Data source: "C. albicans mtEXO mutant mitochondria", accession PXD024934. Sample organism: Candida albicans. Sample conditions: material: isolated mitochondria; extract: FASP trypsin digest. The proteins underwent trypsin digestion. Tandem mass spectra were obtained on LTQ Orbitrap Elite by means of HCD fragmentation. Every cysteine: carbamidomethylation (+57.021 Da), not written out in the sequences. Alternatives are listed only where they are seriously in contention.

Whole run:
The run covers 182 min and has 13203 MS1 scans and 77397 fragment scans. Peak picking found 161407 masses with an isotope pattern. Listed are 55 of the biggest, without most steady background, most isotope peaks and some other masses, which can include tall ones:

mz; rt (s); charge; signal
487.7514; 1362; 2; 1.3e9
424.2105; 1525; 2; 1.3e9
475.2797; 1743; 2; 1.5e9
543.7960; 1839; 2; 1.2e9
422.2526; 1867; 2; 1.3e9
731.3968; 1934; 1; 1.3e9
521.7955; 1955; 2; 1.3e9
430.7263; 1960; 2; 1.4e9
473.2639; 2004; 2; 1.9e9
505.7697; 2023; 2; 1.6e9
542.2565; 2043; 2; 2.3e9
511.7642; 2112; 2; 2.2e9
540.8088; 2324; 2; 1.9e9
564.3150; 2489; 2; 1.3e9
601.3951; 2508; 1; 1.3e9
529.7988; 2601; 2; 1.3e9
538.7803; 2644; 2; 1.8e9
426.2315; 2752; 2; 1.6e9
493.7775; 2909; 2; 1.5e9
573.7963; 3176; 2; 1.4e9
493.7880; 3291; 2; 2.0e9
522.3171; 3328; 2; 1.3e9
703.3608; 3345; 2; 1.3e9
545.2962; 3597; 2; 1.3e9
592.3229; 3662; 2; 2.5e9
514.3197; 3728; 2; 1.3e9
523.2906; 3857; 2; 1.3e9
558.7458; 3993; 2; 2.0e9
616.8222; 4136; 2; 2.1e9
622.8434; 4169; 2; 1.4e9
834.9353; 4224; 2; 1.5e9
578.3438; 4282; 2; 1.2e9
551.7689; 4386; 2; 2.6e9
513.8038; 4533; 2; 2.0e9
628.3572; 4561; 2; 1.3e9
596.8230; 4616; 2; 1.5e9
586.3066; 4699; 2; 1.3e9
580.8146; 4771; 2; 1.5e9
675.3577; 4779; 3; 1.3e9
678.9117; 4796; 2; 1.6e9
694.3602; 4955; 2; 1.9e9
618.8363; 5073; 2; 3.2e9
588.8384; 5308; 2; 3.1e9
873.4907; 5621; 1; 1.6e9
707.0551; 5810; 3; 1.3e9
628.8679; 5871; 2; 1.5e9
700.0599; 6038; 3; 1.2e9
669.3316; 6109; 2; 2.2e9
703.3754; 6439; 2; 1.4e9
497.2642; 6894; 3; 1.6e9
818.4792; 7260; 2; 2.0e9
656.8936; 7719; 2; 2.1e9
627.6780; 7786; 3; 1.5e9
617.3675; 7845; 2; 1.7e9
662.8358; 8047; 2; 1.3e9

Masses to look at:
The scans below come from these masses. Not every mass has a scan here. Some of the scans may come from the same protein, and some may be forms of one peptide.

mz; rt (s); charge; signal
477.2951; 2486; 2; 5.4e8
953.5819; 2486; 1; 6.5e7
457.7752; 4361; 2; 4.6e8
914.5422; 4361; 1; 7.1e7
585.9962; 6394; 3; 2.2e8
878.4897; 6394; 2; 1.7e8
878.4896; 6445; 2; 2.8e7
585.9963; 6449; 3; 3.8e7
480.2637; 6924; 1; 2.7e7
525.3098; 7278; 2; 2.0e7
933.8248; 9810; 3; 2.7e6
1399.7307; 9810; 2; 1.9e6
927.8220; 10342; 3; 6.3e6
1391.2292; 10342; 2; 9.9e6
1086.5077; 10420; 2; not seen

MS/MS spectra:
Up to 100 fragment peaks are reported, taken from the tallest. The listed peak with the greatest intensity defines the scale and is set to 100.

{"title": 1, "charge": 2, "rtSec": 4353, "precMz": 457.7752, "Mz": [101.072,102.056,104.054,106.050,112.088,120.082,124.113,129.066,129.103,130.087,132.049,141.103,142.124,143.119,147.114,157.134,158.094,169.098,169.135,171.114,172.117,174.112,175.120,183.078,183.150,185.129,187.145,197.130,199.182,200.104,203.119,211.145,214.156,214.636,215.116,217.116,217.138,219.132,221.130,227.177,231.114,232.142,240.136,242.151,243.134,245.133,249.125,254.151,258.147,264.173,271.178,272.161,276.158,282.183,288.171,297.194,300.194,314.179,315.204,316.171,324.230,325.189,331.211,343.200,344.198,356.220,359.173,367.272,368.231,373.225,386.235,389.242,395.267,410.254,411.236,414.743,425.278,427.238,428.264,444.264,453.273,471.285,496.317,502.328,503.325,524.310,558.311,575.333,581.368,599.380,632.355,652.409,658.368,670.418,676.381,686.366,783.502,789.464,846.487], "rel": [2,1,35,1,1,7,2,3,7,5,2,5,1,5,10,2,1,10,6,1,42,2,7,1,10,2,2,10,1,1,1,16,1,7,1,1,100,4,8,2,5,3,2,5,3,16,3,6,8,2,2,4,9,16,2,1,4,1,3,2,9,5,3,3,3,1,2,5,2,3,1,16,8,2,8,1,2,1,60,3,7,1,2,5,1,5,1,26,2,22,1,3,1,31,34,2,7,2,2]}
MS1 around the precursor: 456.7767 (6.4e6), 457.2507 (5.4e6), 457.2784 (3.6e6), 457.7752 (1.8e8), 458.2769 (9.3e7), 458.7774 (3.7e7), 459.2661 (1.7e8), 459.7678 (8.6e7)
Sequence: MIAPLLEK
How sure: high
Protein: Thioredoxin (TRX1, A0A1D8PU69)
Fragment matches: [(147.11, "y1"), (276.16, "y2"), (389.24, "y3"), (502.33, "y4"), (599.38, "y5"), (300.19, "y5^2"), (670.42, "y6"), (783.50, "y7"), (245.13, "b2"), (316.17, "b3"), (129.10, "y1-18"), (130.09, "y1-17"), (258.15, "y2-18"), (581.37, "y5-18"), (652.41, "y6-18"), (217.14, "a2"), (282.18, "int. IAP"), (324.23, "int. PLL"), (356.22, "int. LLE"), (395.27, "int. IAPL"), (453.27, "int. PLLE"), (102.06, "E immonium"), (104.05, "M immonium")]

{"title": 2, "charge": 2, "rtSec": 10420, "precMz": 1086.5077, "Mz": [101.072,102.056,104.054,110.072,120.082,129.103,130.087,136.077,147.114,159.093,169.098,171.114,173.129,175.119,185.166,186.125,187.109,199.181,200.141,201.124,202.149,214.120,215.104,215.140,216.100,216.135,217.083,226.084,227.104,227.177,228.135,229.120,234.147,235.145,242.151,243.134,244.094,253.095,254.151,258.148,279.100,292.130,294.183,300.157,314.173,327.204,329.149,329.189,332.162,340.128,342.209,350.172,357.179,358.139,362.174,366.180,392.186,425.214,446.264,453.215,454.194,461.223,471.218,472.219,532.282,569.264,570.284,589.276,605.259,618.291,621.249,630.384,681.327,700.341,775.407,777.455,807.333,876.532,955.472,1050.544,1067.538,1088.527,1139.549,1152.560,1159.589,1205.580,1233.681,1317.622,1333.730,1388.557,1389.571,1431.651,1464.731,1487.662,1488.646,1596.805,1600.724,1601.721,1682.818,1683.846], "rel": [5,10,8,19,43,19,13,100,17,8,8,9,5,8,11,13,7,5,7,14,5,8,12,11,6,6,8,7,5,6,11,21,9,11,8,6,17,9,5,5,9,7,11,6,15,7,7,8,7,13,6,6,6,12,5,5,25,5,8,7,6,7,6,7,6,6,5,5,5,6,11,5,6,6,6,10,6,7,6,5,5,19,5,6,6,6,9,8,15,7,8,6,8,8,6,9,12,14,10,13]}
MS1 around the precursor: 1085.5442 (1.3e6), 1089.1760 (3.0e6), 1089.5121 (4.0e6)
Sequence: ENNLVIVDFFATWCGPCK at M+2
How sure: fairly high
Protein: Thioredoxin (TRX1, A0A1D8PU69)
Fragment matches: [(147.11, "y1"), (461.22, "y4"), (621.25, "y5"), (807.33, "y6"), (1388.56, "y11"), (1487.66, "y12"), (1600.72, "y13"), (244.09, "b2"), (358.14, "b3"), (471.22, "b4"), (570.28, "b5"), (129.10, "y1-18"), (130.09, "y1-17"), (955.47, "y16-17^2"), (226.08, "b2-18"), (340.13, "b3-18"), (453.22, "b4-18"), (454.19, "b4-17"), (102.06, "a1"), (216.10, "a2"), (327.20, "int. NLV"), (362.17, "int. VDF"), (120.08, "F immonium"), (159.09, "W immonium"), (1389.57, "y11+i"), (1601.72, "y13+i")]

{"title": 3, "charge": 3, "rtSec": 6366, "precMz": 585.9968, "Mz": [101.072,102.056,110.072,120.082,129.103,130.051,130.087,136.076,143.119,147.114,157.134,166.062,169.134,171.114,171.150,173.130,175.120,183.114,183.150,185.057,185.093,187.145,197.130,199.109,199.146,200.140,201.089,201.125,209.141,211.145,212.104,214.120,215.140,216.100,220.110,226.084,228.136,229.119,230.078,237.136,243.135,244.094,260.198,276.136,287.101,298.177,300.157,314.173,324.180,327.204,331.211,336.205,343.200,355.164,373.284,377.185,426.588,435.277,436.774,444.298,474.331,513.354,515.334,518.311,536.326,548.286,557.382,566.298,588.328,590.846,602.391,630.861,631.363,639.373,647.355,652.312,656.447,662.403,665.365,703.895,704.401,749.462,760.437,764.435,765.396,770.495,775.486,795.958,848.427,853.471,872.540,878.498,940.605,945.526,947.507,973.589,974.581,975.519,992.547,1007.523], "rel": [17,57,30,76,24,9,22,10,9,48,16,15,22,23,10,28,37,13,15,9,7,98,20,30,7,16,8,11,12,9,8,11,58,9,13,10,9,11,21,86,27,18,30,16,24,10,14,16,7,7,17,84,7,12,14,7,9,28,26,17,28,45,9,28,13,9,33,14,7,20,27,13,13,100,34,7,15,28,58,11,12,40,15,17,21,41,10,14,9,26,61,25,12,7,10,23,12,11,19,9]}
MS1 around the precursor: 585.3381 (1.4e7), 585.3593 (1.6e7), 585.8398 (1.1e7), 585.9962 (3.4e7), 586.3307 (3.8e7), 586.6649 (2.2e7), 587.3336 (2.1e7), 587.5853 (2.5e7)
Sequence: VHVVTEVNEFQTLLK
How sure: high
Protein: Thioredoxin (TRX1, A0A1D8PU69)
Fragment matches: [(147.11, "y1"), (260.20, "y2"), (373.28, "y3"), (187.15, "y3^2"), (474.33, "y4"), (602.39, "y5"), (749.46, "y6"), (878.50, "y7"), (992.55, "y8"), (237.14, "b2"), (336.21, "b3"), (435.28, "b4"), (536.33, "b5"), (665.37, "b6"), (764.44, "b7"), (1007.52, "b9"), (129.10, "y1-18"), (130.09, "y1-17"), (975.52, "y8-17"), (518.31, "b5-18"), (647.36, "b6-18"), (324.18, "b6-18^2"), (209.14, "a2"), (343.20, "int. QTL"), (377.19, "int. FQT"), (101.07, "Q immonium"), (102.06, "E immonium"), (110.07, "H immonium"), (120.08, "F immonium")]

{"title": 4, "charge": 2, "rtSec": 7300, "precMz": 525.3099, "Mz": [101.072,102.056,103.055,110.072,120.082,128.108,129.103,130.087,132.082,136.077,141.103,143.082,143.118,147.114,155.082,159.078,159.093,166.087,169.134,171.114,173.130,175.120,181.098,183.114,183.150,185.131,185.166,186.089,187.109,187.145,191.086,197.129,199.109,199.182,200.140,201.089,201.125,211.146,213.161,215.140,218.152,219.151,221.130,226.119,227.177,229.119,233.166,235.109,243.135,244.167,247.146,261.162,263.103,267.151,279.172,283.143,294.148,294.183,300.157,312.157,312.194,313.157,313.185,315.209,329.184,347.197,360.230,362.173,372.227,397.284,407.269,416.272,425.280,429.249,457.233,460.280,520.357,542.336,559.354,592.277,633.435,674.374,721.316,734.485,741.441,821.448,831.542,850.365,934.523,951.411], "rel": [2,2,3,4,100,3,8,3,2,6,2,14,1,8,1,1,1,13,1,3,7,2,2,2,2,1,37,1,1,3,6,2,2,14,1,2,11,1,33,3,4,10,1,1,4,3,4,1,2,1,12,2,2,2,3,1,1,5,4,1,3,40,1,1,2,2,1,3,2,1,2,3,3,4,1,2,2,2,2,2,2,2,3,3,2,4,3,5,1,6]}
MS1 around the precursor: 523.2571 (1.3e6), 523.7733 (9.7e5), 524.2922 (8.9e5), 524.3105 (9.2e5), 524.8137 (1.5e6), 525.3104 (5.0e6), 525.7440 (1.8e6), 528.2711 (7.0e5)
Sequence: SMPTLILFK
How sure: fairly high
Protein: Thioredoxin (TRX1, A0A1D8PU69)
Fragment matches: [(147.11, "y1"), (294.18, "y2"), (407.27, "y3"), (520.36, "y4"), (633.44, "y5"), (734.49, "y6"), (831.54, "y7"), (416.27, "y7^2"), (129.10, "y1-18"), (130.09, "y1-17"), (191.09, "a2"), (312.19, "int. PTL"), (425.28, "int. PTLI"), (120.08, "F immonium")]

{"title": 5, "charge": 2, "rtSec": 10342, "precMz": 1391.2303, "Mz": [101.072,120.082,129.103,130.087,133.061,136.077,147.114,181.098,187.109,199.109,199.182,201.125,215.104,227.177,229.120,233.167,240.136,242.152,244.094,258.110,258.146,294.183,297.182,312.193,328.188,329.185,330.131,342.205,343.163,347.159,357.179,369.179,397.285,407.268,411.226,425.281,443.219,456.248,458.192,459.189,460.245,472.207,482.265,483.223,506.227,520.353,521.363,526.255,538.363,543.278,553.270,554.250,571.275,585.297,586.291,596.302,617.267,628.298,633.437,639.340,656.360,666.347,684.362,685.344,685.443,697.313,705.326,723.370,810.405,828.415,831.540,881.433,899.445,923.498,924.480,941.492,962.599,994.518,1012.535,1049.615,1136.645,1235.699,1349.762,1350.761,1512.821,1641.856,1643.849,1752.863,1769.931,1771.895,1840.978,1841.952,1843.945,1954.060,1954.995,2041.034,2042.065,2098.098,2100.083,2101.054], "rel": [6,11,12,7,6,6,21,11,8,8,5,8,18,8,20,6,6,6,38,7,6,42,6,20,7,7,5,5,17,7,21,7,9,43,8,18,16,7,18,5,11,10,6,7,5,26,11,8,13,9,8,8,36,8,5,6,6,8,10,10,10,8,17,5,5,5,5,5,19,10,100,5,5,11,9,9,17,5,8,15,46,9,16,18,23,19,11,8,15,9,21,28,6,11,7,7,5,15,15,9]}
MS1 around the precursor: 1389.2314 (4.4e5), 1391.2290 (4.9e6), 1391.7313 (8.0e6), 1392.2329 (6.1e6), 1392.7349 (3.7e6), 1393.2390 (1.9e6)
Relative to scan 4, the neutral mass is about 1731.84 Da heavier. Recurring here: scan 4's y1, y2, y3, y4, y5 and y7.
Sequence: IDVDQLGSLAQEYNVSSMPTLILFK
How sure: high
Protein: Thioredoxin (TRX1, A0A1D8PU69)
Fragment matches: [(147.11, "y1"), (294.18, "y2"), (407.27, "y3"), (520.35, "y4"), (633.44, "y5"), (831.54, "y7"), (1049.62, "y9"), (1136.65, "y10"), (1235.70, "y11"), (1349.76, "y12"), (1512.82, "y13"), (1641.86, "y14"), (1769.93, "y15"), (1840.98, "y16"), (1954.06, "y17"), (2098.10, "y19"), (229.12, "b2"), (328.19, "b3"), (443.22, "b4"), (571.28, "b5"), (684.36, "b6"), (828.42, "b8"), (941.49, "b9"), (1012.54, "b10"), (129.10, "y1-18"), (130.09, "y1-17"), (553.27, "b5-18"), (554.25, "b5-17"), (666.35, "b6-18"), (723.37, "b7-18"), (810.41, "b8-18"), (923.50, "b9-18"), (924.48, "b9-17"), (994.52, "b10-18"), (201.13, "a2"), (543.28, "a5"), (181.10, "int. PT-18"), (187.11, "int. VS"), (199.11, "int. PT"), (199.18, "int. LI-28"), (215.10, "int. DV"), (227.18, "int. LI"), (240.14, "int. LGS-18"), (242.15, "int. QL"), (244.09, "int. DQ"), (258.11, "int. QE"), (258.15, "int. LGS"), (312.19, "int. PTL"), (329.19, "int. GSLA"), (330.13, "int. DVD"), (343.16, "int. VDQ"), (357.18, "int. DQL"), (425.28, "int. PTLI"), (456.25, "int. VDQL"), (458.19, "int. DVDQ"), (506.23, "int. EYNV"), (538.36, "int. PTLIL"), (101.07, "Q immonium"), (120.08, "F immonium"), (136.08, "Y immonium"), (1350.76, "y12+i")]

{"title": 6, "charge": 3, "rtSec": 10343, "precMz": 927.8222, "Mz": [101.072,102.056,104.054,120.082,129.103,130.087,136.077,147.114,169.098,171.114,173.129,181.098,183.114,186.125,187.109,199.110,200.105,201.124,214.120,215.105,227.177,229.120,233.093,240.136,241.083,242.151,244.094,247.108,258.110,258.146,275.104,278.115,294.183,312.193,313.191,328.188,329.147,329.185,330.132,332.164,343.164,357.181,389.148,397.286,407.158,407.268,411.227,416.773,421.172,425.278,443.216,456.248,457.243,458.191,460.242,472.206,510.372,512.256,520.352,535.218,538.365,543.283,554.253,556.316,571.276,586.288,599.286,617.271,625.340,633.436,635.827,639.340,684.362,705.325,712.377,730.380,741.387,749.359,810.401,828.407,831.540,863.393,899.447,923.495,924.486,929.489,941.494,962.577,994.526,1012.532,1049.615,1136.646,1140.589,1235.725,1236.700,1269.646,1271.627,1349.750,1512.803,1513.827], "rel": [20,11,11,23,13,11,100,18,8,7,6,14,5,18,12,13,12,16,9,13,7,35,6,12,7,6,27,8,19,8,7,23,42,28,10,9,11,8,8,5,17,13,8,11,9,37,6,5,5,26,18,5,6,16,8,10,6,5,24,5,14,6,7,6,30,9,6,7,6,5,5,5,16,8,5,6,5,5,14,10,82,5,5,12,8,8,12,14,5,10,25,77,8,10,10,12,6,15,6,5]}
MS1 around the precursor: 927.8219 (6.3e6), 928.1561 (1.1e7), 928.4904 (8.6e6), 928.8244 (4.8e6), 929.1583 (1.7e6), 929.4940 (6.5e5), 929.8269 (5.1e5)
Same neutral mass as scan 5, at another charge and at about the same time. Shared peaks include that scan's y4, y5, y7, y9, y10, y11, y12 and y13.
Sequence: IDVDQLGSLAQEYNVSSMPTLILFK
How sure: high
Protein: Thioredoxin (TRX1, A0A1D8PU69)
Fragment matches: [(147.11, "y1"), (294.18, "y2"), (407.27, "y3"), (520.35, "y4"), (633.44, "y5"), (831.54, "y7"), (962.58, "y8"), (1049.62, "y9"), (1136.65, "y10"), (1235.73, "y11"), (1349.75, "y12"), (1512.80, "y13"), (229.12, "b2"), (328.19, "b3"), (443.22, "b4"), (571.28, "b5"), (684.36, "b6"), (741.39, "b7"), (828.41, "b8"), (941.49, "b9"), (1012.53, "b10"), (1140.59, "b11"), (1269.65, "b12"), (129.10, "y1-18"), (130.09, "y1-17"), (554.25, "b5-17"), (810.40, "b8-18"), (923.50, "b9-18"), (924.49, "b9-17"), (994.53, "b10-18"), (201.12, "a2"), (543.28, "a5"), (169.10, "int. VS-18"), (171.11, "int. LG"), (181.10, "int. PT-18"), (186.13, "int. NV-28"), (187.11, "int. VS"), (199.11, "int. PT"), (200.11, "int. AQ"), (214.12, "int. NV"), (215.11, "int. DV"), (227.18, "int. LI"), (240.14, "int. LGS-18"), (242.15, "int. QL"), (244.09, "int. DQ"), (258.11, "int. QE"), (258.15, "int. LGS"), (278.12, "int. YN"), (312.19, "int. PTL"), (313.19, "int. LAQ"), (329.15, "int. AQE"), (329.19, "int. GSLA"), (330.13, "int. DVD"), (343.16, "int. VDQ"), (357.18, "int. DQL"), (389.15, "int. EYN-18"), (407.16, "int. EYN"), (421.17, "int. QEY"), (425.28, "int. PTLI"), (456.25, "int. VDQL"), (458.19, "int. DVDQ"), (535.22, "int. QEYN"), (538.37, "int. PTLIL"), (101.07, "Q immonium"), (102.06, "E immonium"), (104.05, "M immonium"), (120.08, "F immonium"), (136.08, "Y immonium")]

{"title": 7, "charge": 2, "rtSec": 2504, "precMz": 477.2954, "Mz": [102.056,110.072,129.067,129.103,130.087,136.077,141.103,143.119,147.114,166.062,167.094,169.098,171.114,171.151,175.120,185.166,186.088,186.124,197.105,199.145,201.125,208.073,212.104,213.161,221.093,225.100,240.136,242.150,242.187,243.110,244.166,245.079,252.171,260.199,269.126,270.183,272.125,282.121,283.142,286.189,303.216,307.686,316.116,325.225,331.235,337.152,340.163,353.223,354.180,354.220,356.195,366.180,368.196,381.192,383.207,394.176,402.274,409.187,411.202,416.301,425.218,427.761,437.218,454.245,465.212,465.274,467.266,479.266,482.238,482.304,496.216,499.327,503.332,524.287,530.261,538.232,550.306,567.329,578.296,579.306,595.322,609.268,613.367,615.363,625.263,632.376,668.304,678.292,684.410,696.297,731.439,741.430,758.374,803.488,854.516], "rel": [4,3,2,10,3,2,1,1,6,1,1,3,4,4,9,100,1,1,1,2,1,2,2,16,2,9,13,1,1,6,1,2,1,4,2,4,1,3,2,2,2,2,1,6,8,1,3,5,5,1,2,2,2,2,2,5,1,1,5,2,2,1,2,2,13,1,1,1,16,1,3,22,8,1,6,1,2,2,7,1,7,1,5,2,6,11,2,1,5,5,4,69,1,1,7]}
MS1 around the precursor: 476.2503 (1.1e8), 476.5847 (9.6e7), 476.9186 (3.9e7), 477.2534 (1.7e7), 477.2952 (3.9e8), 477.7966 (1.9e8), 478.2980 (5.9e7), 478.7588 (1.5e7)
Sequence: VIGANPAAIK
How sure: high
Protein: Thioredoxin (TRX1, A0A1D8PU69)
Fragment matches: [(147.11, "y1"), (260.20, "y2"), (331.24, "y3"), (402.27, "y4"), (499.33, "y5"), (613.37, "y6"), (684.41, "y7"), (741.43, "y8"), (854.52, "y9"), (427.76, "y9^2"), (213.16, "b2"), (270.18, "b3"), (129.10, "y1-18"), (130.09, "y1-17"), (482.30, "y5-17"), (252.17, "b3-18"), (185.17, "a2"), (242.19, "a3"), (129.07, "int. GA"), (141.10, "int. PA-28"), (143.12, "int. IG-28"), (169.10, "int. PA"), (171.11, "int. IG"), (186.09, "int. AN"), (212.10, "int. NP"), (240.14, "int. PAA"), (242.15, "int. IGA"), (243.11, "int. GAN"), (283.14, "int. ANP"), (340.16, "int. GANP"), (353.22, "int. PAAI"), (354.18, "int. ANPA"), (356.20, "int. IGAN")]
Probably mixed in: SHGVDEAVESLKR (3+, m/z 476.25): y1 175.12, b2 225.10, b3 282.12, y2 303.22, b4 381.19, y3 416.30, b5 496.22, y4 503.33, b6 625.26, y5 632.38, b7 696.30

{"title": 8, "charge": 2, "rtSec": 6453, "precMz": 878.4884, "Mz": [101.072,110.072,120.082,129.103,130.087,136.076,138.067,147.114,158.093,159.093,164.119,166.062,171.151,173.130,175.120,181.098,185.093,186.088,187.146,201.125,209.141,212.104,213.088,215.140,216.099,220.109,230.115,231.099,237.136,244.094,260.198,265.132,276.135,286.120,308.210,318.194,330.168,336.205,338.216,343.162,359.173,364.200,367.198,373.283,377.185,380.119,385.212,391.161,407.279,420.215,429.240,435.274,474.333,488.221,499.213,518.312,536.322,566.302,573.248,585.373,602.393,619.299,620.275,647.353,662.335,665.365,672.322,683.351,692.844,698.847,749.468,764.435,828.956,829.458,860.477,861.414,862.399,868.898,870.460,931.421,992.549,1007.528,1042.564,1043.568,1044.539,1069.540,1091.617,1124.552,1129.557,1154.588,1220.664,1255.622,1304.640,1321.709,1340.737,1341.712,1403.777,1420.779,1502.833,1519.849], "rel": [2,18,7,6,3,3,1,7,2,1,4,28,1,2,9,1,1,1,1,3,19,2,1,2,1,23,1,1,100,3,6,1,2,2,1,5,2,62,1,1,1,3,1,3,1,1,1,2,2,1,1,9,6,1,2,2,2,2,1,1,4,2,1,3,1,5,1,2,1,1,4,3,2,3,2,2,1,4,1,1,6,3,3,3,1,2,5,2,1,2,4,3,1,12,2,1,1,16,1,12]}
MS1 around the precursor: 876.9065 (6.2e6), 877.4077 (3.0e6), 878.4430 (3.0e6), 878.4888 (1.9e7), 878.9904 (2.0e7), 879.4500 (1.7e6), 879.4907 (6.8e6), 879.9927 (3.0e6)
The same neutral mass as scan 3, at another charge. Recurring here: that scan's b9, y1, y2, y3, y4, y5, y6 and y8.
Sequence: VHVVTEVNEFQTLLK
How sure: high
Protein: Thioredoxin (TRX1, A0A1D8PU69)
Fragment matches: [(147.11, "y1"), (260.20, "y2"), (373.28, "y3"), (474.33, "y4"), (602.39, "y5"), (749.47, "y6"), (992.55, "y8"), (1091.62, "y9"), (1220.66, "y10"), (1321.71, "y11"), (1420.78, "y12"), (1519.85, "y13"), (828.96, "y14^2"), (237.14, "b2"), (336.21, "b3"), (435.27, "b4"), (536.32, "b5"), (665.37, "b6"), (764.44, "b7"), (1007.53, "b9"), (1154.59, "b10"), (129.10, "y1-18"), (130.09, "y1-17"), (1502.83, "y13-17"), (318.19, "b3-18"), (518.31, "b5-18"), (647.35, "b6-18"), (683.35, "b12-18^2"), (209.14, "a2"), (308.21, "a3"), (407.28, "a4"), (173.13, "int. VT-28"), (187.15, "int. TL-28"), (201.13, "int. VT"), (212.10, "int. QT-18"), (213.09, "int. TE-18"), (215.14, "int. TL"), (216.10, "int. NE-28"), (230.12, "int. QT"), (231.10, "int. TE"), (244.09, "int. NE"), (276.14, "int. FQ"), (330.17, "int. VTE"), (343.16, "int. EVN"), (359.17, "int. FQT-18"), (377.19, "int. FQT"), (391.16, "int. NEF"), (429.24, "int. VVTE"), (101.07, "Q immonium"), (110.07, "H immonium"), (120.08, "F immonium"), (829.46, "y14^2+i")]

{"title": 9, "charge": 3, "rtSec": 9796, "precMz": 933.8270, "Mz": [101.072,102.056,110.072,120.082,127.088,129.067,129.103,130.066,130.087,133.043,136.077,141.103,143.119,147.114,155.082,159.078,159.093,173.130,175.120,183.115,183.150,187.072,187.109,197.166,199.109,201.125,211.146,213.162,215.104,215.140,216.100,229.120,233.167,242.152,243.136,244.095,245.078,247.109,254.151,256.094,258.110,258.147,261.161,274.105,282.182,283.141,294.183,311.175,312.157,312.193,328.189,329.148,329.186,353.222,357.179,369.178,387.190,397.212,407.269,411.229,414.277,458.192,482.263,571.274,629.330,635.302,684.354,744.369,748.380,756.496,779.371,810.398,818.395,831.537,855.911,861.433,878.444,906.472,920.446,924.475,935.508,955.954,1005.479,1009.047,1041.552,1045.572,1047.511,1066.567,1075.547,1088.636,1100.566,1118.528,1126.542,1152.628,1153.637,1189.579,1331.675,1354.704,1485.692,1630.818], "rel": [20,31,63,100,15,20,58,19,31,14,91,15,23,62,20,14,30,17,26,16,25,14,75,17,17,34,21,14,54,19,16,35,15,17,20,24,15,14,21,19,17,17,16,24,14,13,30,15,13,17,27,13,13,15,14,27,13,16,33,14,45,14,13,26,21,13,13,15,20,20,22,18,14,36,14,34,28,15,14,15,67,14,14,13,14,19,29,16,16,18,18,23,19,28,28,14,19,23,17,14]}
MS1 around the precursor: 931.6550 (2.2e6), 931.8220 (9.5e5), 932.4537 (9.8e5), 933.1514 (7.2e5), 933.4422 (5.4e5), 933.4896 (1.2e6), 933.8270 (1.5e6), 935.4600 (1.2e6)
Sequence: IDVDQLGSLAQEYNVSSM[Oxidation]PTLILFK at M+2
How sure: fairly high
Protein: Thioredoxin (TRX1, A0A1D8PU69)
Fragment matches: [(147.11, "y1"), (294.18, "y2"), (407.27, "y3"), (831.54, "y7"), (1152.63, "y10"), (229.12, "b2"), (328.19, "b3"), (571.27, "b5"), (684.35, "b6"), (129.10, "y1-18"), (130.09, "y1-17"), (1088.64, "y10-64"), (810.40, "b8-18"), (924.48, "b9-17"), (201.13, "a2"), (258.15, "int. LGS"), (312.19, "int. PTL"), (329.15, "int. AQE"), (329.19, "int. GSLA"), (357.18, "int. DQL"), (458.19, "int. DVDQ"), (101.07, "Q immonium"), (102.06, "E immonium"), (120.08, "F immonium"), (136.08, "Y immonium"), (1153.64, "y10+i")]

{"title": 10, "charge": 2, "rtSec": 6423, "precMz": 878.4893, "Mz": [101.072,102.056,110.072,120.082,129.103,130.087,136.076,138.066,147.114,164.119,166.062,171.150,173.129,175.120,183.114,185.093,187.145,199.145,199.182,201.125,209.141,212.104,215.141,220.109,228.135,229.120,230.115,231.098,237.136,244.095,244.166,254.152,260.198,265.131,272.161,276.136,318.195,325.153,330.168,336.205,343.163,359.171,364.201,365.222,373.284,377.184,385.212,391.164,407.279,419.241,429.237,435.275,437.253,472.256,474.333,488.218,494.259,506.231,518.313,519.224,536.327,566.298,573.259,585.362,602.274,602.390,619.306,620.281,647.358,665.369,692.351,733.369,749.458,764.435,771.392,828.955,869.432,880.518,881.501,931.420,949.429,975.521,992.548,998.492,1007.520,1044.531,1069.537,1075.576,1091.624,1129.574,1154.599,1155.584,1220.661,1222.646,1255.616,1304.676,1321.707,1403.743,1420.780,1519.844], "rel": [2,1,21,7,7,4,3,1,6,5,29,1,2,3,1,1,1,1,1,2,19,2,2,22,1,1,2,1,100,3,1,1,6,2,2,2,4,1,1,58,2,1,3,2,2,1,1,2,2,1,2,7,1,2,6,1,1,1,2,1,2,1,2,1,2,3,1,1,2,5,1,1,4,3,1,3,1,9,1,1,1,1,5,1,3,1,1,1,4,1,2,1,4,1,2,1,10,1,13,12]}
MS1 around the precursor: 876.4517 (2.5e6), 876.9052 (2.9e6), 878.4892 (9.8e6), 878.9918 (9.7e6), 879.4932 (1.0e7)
Same precursor as scan 8. The peaks in common include scan 8's y6, y8, y9, y10, y11, y12, y13 and y14^2.
Sequence: VHVVTEVNEFQTLLK
How sure: high
Protein: Thioredoxin (TRX1, A0A1D8PU69)
Fragment matches: [(147.11, "y1"), (260.20, "y2"), (373.28, "y3"), (474.33, "y4"), (602.39, "y5"), (749.46, "y6"), (992.55, "y8"), (1091.62, "y9"), (1220.66, "y10"), (1321.71, "y11"), (1420.78, "y12"), (1519.84, "y13"), (828.96, "y14^2"), (237.14, "b2"), (336.21, "b3"), (435.28, "b4"), (536.33, "b5"), (665.37, "b6"), (764.44, "b7"), (1007.52, "b9"), (1154.60, "b10"), (692.35, "b12^2"), (129.10, "y1-18"), (130.09, "y1-17"), (585.36, "y5-17"), (975.52, "y8-17"), (1304.68, "y11-17"), (1403.74, "y12-17"), (318.20, "b3-18"), (518.31, "b5-18"), (647.36, "b6-18"), (209.14, "a2"), (407.28, "a4"), (171.15, "int. VV-28"), (173.13, "int. VT-28"), (183.11, "int. VT-18"), (187.15, "int. TL-28"), (199.15, "int. VV"), (201.13, "int. VT"), (212.10, "int. QT-18"), (215.14, "int. TL"), (229.12, "int. EV"), (230.12, "int. QT"), (231.10, "int. TE"), (244.10, "int. NE"), (276.14, "int. FQ"), (325.15, "int. EVN-18"), (330.17, "int. VTE"), (343.16, "int. EVN"), (359.17, "int. FQT-18"), (377.18, "int. FQT"), (391.16, "int. NEF"), (429.24, "int. VVTE"), (437.25, "int. HVVT"), (506.23, "int. EFQT"), (519.22, "int. NEFQ"), (101.07, "Q immonium"), (102.06, "E immonium"), (110.07, "H immonium"), (120.08, "F immonium")]

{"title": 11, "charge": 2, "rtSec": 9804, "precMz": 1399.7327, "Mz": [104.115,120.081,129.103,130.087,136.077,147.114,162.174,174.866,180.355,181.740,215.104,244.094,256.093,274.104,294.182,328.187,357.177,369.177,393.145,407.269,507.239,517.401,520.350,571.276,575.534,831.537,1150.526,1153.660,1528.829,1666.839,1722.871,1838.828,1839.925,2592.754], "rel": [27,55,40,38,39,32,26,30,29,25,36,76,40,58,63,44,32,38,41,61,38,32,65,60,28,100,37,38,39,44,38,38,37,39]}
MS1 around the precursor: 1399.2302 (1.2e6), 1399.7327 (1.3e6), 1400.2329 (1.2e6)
Sequence: IDVDQLGSLAQEYNVSSM[Oxidation]PTLILFK at M+1
How sure: fairly high
Protein: Thioredoxin (TRX1, A0A1D8PU69)
Fragment matches: [(147.11, "y1"), (294.18, "y2"), (407.27, "y3"), (520.35, "y4"), (831.54, "y7"), (1528.83, "y13"), (328.19, "b3"), (571.28, "b5"), (129.10, "y1-18"), (130.09, "y1-17"), (1839.93, "y16-17"), (215.10, "int. DV"), (244.09, "int. DQ"), (357.18, "int. DQL"), (120.08, "F immonium"), (136.08, "Y immonium")]

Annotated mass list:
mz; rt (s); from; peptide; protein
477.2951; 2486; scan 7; VIGANPAAIK; TRX1
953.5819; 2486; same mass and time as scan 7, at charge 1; VIGANPAAIK; TRX1
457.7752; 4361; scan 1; MIAPLLEK; TRX1
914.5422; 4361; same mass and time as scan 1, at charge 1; MIAPLLEK; TRX1
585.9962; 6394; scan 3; VHVVTEVNEFQTLLK; TRX1
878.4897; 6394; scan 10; VHVVTEVNEFQTLLK; TRX1
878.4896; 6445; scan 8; VHVVTEVNEFQTLLK; TRX1
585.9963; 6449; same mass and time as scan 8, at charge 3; VHVVTEVNEFQTLLK; TRX1
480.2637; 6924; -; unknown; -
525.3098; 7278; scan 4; SMPTLILFK; TRX1
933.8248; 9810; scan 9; IDVDQLGSLAQEYNVSSM[Oxidation]PTLILFK at M+2; TRX1
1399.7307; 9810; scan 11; IDVDQLGSLAQEYNVSSM[Oxidation]PTLILFK at M+1; TRX1
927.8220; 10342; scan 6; IDVDQLGSLAQEYNVSSMPTLILFK; TRX1
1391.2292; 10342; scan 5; IDVDQLGSLAQEYNVSSMPTLILFK; TRX1
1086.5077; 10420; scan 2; ENNLVIVDFFATWCGPCK at M+2; TRX1

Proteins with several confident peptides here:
- Scans 1, 2, 3, 4, 5, 6, 7, 8, 9, 10 and 11: 6 peptides of Thioredoxin (TRX1, A0A1D8PU69). These scans cover residues 2-42, 55-79 and 87-96 of its 103 residues.